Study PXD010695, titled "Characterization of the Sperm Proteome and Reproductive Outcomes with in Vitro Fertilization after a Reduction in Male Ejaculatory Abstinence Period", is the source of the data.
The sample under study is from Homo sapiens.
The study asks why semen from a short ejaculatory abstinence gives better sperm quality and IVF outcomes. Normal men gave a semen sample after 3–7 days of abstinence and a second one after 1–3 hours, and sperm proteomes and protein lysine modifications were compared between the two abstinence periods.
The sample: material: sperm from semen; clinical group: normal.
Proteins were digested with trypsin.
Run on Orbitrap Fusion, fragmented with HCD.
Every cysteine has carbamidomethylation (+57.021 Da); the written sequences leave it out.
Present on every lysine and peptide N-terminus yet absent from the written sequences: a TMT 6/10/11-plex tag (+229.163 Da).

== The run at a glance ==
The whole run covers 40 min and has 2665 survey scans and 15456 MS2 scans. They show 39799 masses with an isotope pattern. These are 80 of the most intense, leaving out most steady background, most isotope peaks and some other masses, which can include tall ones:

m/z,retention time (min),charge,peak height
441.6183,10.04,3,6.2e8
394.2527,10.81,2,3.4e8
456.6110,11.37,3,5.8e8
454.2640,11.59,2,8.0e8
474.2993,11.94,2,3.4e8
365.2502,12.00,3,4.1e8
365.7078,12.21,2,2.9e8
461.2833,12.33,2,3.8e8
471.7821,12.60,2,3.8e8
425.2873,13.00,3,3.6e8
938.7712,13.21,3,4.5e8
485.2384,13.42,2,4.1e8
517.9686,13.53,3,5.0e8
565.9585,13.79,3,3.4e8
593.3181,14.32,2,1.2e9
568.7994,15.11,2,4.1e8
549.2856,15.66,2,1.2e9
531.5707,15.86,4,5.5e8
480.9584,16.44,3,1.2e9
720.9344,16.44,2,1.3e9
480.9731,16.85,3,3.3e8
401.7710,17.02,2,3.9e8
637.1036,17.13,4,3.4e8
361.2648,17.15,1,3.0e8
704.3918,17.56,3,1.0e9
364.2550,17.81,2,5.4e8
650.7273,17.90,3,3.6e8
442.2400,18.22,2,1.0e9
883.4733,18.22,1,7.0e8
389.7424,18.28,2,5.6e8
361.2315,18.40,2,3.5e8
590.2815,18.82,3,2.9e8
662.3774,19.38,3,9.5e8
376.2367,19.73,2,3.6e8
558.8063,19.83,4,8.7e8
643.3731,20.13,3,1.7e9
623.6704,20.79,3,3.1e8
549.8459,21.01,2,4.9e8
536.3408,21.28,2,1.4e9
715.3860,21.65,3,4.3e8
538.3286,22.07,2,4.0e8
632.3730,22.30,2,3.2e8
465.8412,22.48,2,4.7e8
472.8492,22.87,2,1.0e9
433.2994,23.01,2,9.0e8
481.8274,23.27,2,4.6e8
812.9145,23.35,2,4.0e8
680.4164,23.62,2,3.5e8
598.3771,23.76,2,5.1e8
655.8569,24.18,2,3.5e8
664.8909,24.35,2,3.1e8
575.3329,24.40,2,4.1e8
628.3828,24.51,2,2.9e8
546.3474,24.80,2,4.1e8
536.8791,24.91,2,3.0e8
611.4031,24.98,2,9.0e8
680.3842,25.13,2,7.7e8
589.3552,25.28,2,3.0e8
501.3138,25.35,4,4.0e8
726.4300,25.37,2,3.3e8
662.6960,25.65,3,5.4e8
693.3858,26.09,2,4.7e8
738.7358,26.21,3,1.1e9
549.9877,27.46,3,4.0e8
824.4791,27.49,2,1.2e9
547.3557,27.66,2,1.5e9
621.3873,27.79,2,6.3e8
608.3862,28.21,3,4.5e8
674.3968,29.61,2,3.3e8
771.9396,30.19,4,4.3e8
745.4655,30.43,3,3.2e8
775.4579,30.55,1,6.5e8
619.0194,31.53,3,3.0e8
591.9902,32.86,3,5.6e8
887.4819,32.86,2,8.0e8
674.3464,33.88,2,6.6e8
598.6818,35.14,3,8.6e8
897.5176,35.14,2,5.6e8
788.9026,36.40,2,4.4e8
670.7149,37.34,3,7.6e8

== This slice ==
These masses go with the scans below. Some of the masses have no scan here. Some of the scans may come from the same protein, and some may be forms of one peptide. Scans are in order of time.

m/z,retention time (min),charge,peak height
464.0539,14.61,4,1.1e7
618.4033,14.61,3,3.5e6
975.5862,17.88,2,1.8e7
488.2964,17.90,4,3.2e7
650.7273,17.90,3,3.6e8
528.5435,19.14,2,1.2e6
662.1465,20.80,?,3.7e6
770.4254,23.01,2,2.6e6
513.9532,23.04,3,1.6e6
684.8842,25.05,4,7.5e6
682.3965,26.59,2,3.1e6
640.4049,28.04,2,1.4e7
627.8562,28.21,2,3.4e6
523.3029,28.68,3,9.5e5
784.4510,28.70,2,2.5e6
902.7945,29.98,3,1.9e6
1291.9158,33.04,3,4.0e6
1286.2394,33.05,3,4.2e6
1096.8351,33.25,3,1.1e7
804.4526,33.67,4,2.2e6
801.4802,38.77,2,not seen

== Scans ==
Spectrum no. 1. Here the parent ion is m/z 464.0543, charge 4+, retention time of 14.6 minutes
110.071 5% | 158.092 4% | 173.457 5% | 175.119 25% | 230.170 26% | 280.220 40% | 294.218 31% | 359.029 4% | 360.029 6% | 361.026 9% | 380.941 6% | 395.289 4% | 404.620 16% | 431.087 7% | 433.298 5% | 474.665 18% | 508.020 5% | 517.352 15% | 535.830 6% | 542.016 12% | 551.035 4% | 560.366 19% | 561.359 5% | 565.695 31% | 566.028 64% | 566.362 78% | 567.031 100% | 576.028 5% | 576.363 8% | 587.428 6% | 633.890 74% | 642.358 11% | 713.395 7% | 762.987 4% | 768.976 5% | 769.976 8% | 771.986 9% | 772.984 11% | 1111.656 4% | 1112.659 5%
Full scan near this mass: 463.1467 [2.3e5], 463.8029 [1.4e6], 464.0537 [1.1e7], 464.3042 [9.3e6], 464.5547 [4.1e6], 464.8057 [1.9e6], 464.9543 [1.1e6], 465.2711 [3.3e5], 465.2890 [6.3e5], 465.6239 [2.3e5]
Best hit: KPVKAPLQER
Conf.: 99%
Alternative assignments: none close
From: Acrosin (ACR, P10323)
Identified fragments: [(633.890, "y9^2+"), (294.218, "b1^2+"), (230.170, "cleaved tag"), (175.119, "y1"), (560.366, "b9^3+"), (474.665, "b7^3+"), (404.620, "b5^3+"), (517.352, "b8^3+"), (642.358, "y5"), (576.363, "y8-H2O^2+"), (713.395, "y6"), (380.941, "b4^3+"), (535.830, "y7^2+"), (587.428, "b1"), (158.092, "y1-NH3")]

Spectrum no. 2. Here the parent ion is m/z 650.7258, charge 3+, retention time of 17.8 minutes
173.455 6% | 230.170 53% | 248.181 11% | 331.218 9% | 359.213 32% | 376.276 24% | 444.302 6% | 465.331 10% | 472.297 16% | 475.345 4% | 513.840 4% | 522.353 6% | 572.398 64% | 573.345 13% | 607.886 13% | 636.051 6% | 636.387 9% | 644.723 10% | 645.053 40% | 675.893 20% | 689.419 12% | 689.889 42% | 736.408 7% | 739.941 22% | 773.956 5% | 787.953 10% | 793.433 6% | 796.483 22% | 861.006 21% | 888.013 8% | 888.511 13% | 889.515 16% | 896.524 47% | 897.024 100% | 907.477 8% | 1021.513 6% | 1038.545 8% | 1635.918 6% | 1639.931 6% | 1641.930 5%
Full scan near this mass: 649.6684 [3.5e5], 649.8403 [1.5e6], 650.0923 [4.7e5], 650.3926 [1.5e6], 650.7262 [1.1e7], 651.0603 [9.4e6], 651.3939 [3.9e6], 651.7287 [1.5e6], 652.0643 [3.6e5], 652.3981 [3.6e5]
Best hit: EITYGNNKPVK
Conf.: 99%
Alternative assignments: none close
From: Acrosin (ACR, P10323)
Identified fragments: [(572.398, "y3"), (230.170, "cleaved tag"), (689.889, "b8^2+"), (645.053, "precursor-NH3^3+"), (359.213, "b1"), (376.276, "y1"), (796.483, "y10^2+"), (739.941, "y9^2+"), (472.297, "b2"), (573.345, "b3"), (607.886, "y7^2+"), (689.419, "y8^2+"), (787.953, "b10^2+"), (644.723, "precursor-H2O^3+"), (465.331, "y4^2+"), (331.218, "a1"), (907.477, "b6"), (736.408, "b4"), (522.353, "y5^2+"), (1021.513, "b7"), (793.433, "b5"), (444.302, "a2"), (475.345, "y2"), (513.840, "y5-NH3^2+")]

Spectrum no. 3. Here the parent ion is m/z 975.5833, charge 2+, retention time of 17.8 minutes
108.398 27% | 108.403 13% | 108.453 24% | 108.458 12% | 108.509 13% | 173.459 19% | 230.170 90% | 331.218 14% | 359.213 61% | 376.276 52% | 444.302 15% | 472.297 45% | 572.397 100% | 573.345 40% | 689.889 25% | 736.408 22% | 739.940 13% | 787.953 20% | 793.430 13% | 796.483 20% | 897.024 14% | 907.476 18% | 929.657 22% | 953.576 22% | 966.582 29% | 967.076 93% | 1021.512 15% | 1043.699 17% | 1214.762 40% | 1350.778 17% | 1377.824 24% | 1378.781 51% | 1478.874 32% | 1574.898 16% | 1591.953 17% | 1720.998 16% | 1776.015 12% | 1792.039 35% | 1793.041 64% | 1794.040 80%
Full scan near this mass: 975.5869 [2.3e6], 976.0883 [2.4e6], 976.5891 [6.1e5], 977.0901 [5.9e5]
The same neutral mass as scan 2, at another charge and at about the same time. The peaks in common include that scan's b6, b7, b8^2+, b10^2+, y1, y3, y9^2+ and y10^2+.
Best hit: EITYGNNKPVK
Conf.: 99%
Alternative assignments: none close
From: Acrosin (ACR, P10323)
Identified fragments: [(572.397, "y3"), (967.076, "precursor-NH3^2+"), (230.170, "cleaved tag"), (359.213, "b1"), (376.276, "y1"), (1378.781, "b8"), (472.297, "b2"), (573.345, "b3"), (1214.762, "y7"), (1478.874, "y9"), (966.582, "precursor-H2O^2+"), (689.889, "b8^2+"), (1377.824, "y8"), (736.408, "b4"), (929.657, "y4"), (787.953, "b10^2+"), (796.483, "y10^2+"), (907.476, "b6"), (1350.778, "a8"), (1591.953, "y10"), (1043.699, "y5"), (1574.898, "b10"), (1021.512, "b7"), (444.302, "a2"), (331.218, "a1"), (739.940, "y9^2+"), (793.430, "b5")]

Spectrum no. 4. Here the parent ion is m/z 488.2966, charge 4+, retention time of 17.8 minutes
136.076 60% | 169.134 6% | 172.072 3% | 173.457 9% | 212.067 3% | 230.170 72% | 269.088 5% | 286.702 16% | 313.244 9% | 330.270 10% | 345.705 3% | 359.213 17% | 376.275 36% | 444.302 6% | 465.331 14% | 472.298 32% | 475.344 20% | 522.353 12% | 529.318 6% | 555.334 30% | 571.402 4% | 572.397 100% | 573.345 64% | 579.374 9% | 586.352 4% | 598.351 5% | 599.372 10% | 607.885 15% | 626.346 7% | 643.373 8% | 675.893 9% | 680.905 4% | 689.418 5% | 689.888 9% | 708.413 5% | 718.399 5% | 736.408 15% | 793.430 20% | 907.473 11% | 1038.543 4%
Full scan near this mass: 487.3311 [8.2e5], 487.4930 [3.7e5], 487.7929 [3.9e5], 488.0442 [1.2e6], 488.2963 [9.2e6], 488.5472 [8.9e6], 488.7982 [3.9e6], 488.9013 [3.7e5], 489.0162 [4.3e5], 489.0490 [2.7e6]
The same neutral mass as scan 2, at another charge and at about the same time. Shared peaks include scan 2's b8^2+, y1, y2, y3, y4^2+, y5^2+, y7^2+ and y8^2+.
Best hit: EITYGNNKPVK
Conf.: 99%
Alternative assignments: none close
From: Acrosin (ACR, P10323)
Identified fragments: [(572.397, "y3"), (230.170, "cleaved tag"), (573.345, "b3"), (136.076, "immonium Y"), (376.275, "y1"), (472.298, "b2"), (555.334, "b3-H2O"), (793.430, "b5"), (475.344, "y2"), (359.213, "b1"), (286.702, "y3^2+"), (736.408, "b4"), (607.885, "y7^2+"), (465.331, "y4^2+"), (522.353, "y5^2+"), (907.473, "b6"), (599.372, "y7-NH3^2+"), (689.888, "b8^2+"), (579.374, "y6^2+"), (643.373, "GNNK internal"), (444.302, "a2"), (689.418, "y8^2+"), (718.399, "b4-H2O"), (708.413, "a4"), (586.352, "NNK internal"), (680.905, "y8-NH3^2+"), (172.072, "GN internal")]

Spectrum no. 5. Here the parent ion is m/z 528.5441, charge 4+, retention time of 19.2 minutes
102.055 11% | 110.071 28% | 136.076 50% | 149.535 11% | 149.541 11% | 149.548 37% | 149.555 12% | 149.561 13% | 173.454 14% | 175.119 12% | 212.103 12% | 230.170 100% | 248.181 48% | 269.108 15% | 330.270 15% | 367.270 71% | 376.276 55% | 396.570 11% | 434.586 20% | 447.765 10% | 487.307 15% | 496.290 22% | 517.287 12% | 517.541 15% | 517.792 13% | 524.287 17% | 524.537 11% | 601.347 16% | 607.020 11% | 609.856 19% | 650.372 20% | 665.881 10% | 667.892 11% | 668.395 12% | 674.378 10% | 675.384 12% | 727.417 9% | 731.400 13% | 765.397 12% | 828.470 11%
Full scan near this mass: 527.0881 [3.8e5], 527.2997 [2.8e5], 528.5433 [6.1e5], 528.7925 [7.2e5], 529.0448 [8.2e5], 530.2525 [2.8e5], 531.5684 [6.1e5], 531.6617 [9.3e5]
Best hit: no reliable match

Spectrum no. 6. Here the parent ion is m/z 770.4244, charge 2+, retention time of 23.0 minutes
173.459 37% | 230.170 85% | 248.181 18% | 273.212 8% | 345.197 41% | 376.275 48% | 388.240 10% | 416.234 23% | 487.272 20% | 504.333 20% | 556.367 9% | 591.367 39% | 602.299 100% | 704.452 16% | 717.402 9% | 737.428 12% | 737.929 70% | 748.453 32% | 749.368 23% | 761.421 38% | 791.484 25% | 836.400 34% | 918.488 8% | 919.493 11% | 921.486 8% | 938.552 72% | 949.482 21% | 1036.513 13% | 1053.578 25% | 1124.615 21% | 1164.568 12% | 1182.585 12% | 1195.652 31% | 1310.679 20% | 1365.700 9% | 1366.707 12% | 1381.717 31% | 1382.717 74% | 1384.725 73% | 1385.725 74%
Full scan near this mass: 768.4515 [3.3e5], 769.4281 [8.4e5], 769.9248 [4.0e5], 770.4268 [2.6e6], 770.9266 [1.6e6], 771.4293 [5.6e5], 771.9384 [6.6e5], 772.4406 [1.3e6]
Best hit: DAADFSLSQK
Conf.: 99%
Alternative assignments: none close
From: Cilia- and flagella-associated protein 47 (CFAP47, Q6ZTR5)
Identified fragments: [(602.299, "b4"), (230.170, "cleaved tag"), (938.552, "y6"), (376.275, "y1"), (345.197, "b1"), (591.367, "y3"), (761.421, "precursor-H2O^2+"), (836.400, "b6"), (1195.652, "y9"), (791.484, "y5"), (1053.578, "y7"), (749.368, "b5"), (416.234, "b2"), (949.482, "b7"), (1124.615, "y8"), (504.333, "y2"), (487.272, "b3"), (704.452, "y4"), (1036.513, "b8"), (1164.568, "b9"), (388.240, "a2"), (921.486, "a7")]

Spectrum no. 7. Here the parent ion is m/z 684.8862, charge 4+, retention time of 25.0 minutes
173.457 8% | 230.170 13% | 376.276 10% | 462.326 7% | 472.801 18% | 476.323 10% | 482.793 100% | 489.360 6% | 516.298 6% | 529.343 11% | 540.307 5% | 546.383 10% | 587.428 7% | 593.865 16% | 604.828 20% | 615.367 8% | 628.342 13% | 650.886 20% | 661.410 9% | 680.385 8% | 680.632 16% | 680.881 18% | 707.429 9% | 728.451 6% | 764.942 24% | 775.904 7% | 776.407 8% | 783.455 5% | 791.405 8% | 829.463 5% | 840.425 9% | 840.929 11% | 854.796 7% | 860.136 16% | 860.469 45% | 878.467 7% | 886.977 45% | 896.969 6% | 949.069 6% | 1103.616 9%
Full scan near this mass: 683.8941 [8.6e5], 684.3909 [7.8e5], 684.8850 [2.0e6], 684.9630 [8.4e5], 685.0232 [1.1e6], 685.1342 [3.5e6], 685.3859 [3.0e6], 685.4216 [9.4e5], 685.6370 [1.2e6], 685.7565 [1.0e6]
Best hit: KAGTQIENIDEDFRDGLK
Conf.: 99%
Alternative assignments: none close
From: Alpha-actinin-4 (ACTN4, O43707)
Identified fragments: [(482.793, "y6^2+"), (886.977, "b12^2+"), (764.942, "b10^2+"), (650.886, "b8^2+"), (604.828, "y8^2+"), (680.881, "precursor-NH3^4+ isotope"), (472.801, "b5^2+"), (680.632, "precursor-NH3^4+"), (593.865, "b7^2+"), (230.170, "cleaved tag"), (529.343, "b6^2+"), (840.929, "y12^2+ isotope"), (546.383, "y3"), (376.276, "y1"), (840.425, "y12^2+"), (661.410, "y4"), (707.429, "b9^2+"), (680.385, "precursor-H2O^4+"), (776.407, "y11^2+ isotope"), (587.428, "b1"), (878.467, "b12-NH3^2+"), (775.904, "y11^2+"), (489.360, "y2"), (896.969, "y13^2+"), (540.307, "y7^2+"), (829.463, "b11^2+")]

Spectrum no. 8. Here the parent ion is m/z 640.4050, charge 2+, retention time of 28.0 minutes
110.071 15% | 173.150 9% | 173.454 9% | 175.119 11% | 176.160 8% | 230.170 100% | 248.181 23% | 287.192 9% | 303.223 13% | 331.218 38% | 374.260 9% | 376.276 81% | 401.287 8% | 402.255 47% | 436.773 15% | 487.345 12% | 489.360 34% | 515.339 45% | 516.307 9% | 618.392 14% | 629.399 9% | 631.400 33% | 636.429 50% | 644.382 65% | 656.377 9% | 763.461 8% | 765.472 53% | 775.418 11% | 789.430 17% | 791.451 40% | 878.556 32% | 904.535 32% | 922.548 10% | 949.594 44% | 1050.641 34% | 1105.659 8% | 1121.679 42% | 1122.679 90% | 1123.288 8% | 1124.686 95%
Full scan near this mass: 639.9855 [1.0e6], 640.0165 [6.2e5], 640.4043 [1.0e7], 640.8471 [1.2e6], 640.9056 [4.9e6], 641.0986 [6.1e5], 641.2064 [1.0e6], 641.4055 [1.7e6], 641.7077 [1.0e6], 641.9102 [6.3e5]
Best hit: TAIEFLK
Conf.: 99%
Alternative assignments: none close
From: Dynein axonemal heavy chain 17 (DNAH17, Q9UFH2)
Identified fragments: [(230.170, "cleaved tag"), (376.276, "y1"), (644.382, "b4"), (765.472, "y4"), (636.429, "y3"), (402.255, "b2"), (515.339, "b3"), (949.594, "y6"), (791.451, "b5"), (331.218, "b1"), (489.360, "y2"), (631.400, "precursor-H2O^2+"), (878.556, "y5"), (904.535, "b6"), (303.223, "a1"), (487.345, "a3"), (374.260, "a2"), (763.461, "a5")]

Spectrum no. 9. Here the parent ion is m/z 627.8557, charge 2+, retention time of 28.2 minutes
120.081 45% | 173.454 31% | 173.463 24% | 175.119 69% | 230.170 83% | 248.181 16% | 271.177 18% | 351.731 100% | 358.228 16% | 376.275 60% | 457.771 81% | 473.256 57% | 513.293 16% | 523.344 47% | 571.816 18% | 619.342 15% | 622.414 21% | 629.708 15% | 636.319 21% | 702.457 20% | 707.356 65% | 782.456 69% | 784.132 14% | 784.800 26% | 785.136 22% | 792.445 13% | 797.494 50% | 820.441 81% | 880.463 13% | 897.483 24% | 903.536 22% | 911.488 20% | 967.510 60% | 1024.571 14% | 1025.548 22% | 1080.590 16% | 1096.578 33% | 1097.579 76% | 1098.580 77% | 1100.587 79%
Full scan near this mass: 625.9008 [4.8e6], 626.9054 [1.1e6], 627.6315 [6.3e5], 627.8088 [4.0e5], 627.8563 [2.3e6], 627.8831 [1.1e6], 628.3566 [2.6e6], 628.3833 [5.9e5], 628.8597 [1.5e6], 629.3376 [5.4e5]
Best hit: QDYALFLR
Conf.: 99%
Alternative assignments: none close
From: Cilia- and flagella-associated protein 47 (CFAP47, Q6ZTR5)
Identified fragments: [(230.170, "cleaved tag"), (820.441, "b5"), (175.119, "y1"), (782.456, "y6"), (707.356, "b4"), (967.510, "b6"), (473.256, "b2"), (120.081, "immonium F"), (897.483, "y7"), (636.319, "b3"), (271.177, "y2-NH3"), (1080.590, "b7"), (358.228, "b1"), (619.342, "precursor-NH3^2+"), (880.463, "y7-NH3"), (792.445, "a5")]

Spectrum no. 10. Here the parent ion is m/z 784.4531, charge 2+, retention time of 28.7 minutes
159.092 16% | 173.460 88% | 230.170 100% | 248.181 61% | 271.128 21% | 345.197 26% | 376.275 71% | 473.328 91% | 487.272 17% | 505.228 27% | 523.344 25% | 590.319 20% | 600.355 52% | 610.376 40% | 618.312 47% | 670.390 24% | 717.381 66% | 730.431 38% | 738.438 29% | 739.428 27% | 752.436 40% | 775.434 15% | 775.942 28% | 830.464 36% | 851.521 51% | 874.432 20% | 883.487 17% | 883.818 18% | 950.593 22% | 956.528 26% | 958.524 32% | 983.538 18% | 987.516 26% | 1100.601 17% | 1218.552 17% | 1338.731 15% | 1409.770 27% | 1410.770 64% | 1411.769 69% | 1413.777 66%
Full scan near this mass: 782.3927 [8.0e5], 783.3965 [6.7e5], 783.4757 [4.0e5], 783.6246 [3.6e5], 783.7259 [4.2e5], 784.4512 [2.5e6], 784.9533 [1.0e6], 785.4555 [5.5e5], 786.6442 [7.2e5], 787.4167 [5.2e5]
Best hit: DCLVLQSFK
Conf.: 99%
Alternative assignments: none close
From: Phosphatidylinositol 4-phosphate 5-kinase type-1 alpha (PIP5K1A, Q99755) (or a close relative)
Identified fragments: [(230.170, "cleaved tag"), (376.275, "y1"), (717.381, "b4"), (851.521, "y5"), (618.312, "b3"), (610.376, "y3"), (830.464, "b5"), (958.524, "b6"), (738.438, "y4"), (775.942, "precursor-NH3^2+"), (505.228, "b2"), (345.197, "b1"), (523.344, "y2"), (950.593, "y6"), (590.319, "a3")]

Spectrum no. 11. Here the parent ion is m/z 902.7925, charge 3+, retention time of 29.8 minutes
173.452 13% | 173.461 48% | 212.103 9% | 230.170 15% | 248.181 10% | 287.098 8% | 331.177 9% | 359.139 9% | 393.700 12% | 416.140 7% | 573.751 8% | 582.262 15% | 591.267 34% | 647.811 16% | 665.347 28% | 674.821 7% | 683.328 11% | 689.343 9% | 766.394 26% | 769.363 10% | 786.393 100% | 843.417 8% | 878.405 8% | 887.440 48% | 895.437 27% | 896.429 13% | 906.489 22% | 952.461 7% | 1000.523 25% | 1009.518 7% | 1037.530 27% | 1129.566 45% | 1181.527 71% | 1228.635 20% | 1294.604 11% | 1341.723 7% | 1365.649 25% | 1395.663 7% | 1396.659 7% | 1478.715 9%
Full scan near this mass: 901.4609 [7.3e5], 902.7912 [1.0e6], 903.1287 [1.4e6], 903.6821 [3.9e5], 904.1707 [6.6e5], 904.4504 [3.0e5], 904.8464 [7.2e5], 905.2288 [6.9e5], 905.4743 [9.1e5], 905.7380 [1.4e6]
Best hit: YNSATEGNDIALVEITPPISCGR
Conf.: 99%
Alternative assignments: none close
From: Acrosin (ACR, P10323)
Identified fragments: [(786.393, "y7"), (1181.527, "b9"), (887.440, "y8"), (1129.566, "y10"), (665.347, "b4"), (895.437, "b6"), (766.394, "b5"), (1000.523, "y9"), (1365.649, "b11"), (1228.635, "y11"), (230.170, "cleaved tag"), (393.700, "y7^2+"), (1294.604, "b10"), (769.363, "y7-NH3"), (689.343, "y6"), (287.098, "GND internal"), (878.405, "b6-NH3"), (1341.723, "y12"), (952.461, "b7"), (416.140, "EGND internal")]

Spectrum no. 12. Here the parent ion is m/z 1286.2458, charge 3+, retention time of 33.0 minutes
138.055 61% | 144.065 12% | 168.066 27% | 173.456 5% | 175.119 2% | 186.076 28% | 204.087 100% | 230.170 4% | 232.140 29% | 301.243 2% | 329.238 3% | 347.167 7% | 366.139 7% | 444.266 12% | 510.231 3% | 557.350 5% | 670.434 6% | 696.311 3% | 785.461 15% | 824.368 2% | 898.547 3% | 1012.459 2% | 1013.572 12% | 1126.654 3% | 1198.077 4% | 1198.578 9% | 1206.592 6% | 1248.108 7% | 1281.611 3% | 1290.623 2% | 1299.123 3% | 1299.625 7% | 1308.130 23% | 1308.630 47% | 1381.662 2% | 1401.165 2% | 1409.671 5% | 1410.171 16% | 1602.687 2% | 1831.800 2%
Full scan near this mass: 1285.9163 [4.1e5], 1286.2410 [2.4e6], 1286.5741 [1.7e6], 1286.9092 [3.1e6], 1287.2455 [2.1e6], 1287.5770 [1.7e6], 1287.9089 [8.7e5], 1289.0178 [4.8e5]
Best hit: none found

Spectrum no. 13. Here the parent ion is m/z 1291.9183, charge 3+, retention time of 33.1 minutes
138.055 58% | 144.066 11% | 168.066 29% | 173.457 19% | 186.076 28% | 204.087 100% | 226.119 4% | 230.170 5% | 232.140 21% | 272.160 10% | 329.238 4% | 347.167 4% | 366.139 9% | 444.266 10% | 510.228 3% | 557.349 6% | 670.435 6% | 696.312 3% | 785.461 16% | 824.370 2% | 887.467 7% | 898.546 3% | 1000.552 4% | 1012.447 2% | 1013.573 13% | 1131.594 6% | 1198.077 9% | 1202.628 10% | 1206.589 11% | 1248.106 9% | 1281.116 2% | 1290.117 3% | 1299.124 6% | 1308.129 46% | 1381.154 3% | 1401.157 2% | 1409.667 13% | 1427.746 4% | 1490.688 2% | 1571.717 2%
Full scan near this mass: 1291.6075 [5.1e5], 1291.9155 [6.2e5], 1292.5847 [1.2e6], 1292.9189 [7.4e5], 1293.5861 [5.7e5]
Best hit: no peptide assigned

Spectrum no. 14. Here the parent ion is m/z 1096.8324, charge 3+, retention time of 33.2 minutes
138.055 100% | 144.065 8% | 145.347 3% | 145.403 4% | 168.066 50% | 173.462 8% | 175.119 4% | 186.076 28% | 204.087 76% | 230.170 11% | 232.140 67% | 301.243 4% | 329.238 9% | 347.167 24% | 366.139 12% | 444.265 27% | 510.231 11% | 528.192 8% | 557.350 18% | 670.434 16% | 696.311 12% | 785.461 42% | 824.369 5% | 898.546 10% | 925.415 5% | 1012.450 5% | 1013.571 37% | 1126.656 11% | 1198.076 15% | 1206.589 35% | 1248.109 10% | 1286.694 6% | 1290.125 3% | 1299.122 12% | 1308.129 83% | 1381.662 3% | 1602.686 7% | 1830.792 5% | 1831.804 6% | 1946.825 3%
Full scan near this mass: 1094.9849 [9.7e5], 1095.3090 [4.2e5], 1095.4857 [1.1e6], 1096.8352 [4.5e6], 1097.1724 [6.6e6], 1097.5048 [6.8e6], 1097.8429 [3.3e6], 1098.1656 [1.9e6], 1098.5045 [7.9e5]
Best hit: unidentified

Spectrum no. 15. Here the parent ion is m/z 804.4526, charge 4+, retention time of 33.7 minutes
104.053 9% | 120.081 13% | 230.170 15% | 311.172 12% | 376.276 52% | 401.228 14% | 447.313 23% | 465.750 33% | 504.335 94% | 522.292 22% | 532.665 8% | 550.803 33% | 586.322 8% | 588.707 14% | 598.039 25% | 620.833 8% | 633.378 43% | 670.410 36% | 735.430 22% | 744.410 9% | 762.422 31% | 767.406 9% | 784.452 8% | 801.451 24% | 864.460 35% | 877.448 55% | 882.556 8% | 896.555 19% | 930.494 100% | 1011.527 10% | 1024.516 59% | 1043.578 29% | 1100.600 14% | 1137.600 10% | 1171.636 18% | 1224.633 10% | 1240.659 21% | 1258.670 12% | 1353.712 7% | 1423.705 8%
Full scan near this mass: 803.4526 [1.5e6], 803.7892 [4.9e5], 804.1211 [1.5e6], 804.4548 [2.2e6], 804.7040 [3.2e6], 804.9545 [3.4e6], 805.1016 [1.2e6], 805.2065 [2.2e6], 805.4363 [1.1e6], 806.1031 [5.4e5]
Best hit: LFFKDKEPVPWEFPSSLAFSR
Conf.: 90%
Alternative assignments: none close
From: Dynein axonemal heavy chain 17 (DNAH17, Q9UFH2)
Identified fragments: [(864.460, "y8"), (598.039, "b9^3+"), (735.430, "b12^3+"), (896.555, "b9^2+"), (230.170, "cleaved tag"), (120.081, "immonium F"), (1011.527, "y9"), (767.406, "y7"), (1423.705, "y12"), (532.665, "b7^3+"), (784.452, "b13^3+")]

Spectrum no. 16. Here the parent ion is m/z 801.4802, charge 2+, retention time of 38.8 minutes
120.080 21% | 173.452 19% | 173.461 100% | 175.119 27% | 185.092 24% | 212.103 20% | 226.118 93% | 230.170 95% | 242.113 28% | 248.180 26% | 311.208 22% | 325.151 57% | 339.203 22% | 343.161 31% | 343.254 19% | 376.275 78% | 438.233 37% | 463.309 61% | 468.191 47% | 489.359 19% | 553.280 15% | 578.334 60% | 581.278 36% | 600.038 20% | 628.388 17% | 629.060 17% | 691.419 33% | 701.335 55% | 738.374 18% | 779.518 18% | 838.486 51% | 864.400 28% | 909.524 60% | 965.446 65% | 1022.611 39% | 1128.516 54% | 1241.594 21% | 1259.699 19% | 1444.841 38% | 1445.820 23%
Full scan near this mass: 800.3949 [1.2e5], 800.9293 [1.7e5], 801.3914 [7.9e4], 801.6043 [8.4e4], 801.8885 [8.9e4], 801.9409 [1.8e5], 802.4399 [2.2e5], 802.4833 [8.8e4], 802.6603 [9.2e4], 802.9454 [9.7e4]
Best hit: LMLLLEVISGER
Conf.: 25%
Alternative assignments: another sequence or form, 75%
From: Alpha-actinin-4 (ACTN4, O43707) (or a close relative), if the peptide is right
Identified fragments: [(230.170, "cleaved tag"), (175.119, "y1"), (343.254, "b1"), (1259.699, "y11")]

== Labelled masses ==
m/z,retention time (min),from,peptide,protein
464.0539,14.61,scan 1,KPVKAPLQER,ACR
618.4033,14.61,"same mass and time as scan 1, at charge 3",KPVKAPLQER,ACR
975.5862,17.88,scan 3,EITYGNNKPVK,ACR
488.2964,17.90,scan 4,EITYGNNKPVK,ACR
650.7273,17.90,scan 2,EITYGNNKPVK,ACR
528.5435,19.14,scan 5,unknown,-
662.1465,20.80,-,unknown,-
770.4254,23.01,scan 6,DAADFSLSQK,CFAP47
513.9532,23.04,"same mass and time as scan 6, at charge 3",DAADFSLSQK,CFAP47
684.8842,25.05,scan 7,KAGTQIENIDEDFRDGLK,ACTN4
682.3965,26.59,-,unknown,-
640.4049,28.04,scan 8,TAIEFLK,DNAH17
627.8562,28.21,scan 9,QDYALFLR,CFAP47
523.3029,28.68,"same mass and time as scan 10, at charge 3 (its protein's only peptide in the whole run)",DCLVLQSFK,PIP5K1A (or a close relative) (rests on one peptide)
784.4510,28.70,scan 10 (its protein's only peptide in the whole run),DCLVLQSFK,PIP5K1A (or a close relative) (rests on one peptide)
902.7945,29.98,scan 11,YNSATEGNDIALVEITPPISCGR,ACR
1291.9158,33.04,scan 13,unknown,-
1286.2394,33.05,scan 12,unknown,-
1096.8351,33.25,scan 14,unknown,-
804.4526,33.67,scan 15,LFFKDKEPVPWEFPSSLAFSR,DNAH17
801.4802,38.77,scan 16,LMLLLEVISGER (only a guess),"ACTN4 (or a close relative), if the peptide is right"

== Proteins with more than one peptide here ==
- Scans 1, 2, 3, 4 and 11: 3 peptides of Acrosin (ACR, P10323). These scans cover residues 107-123 and 134-156 of its 421 residues.
- Scans 6 and 9: 2 peptides of Cilia- and flagella-associated protein 47 (CFAP47, Q6ZTR5). These scans cover residues 364-371 and 1911-1920 of its 3187 residues.
- Scans 8 and 15: 2 peptides of Dynein axonemal heavy chain 17 (DNAH17, Q9UFH2). These scans cover residues 396-416 and 433-439 of its 4462 residues.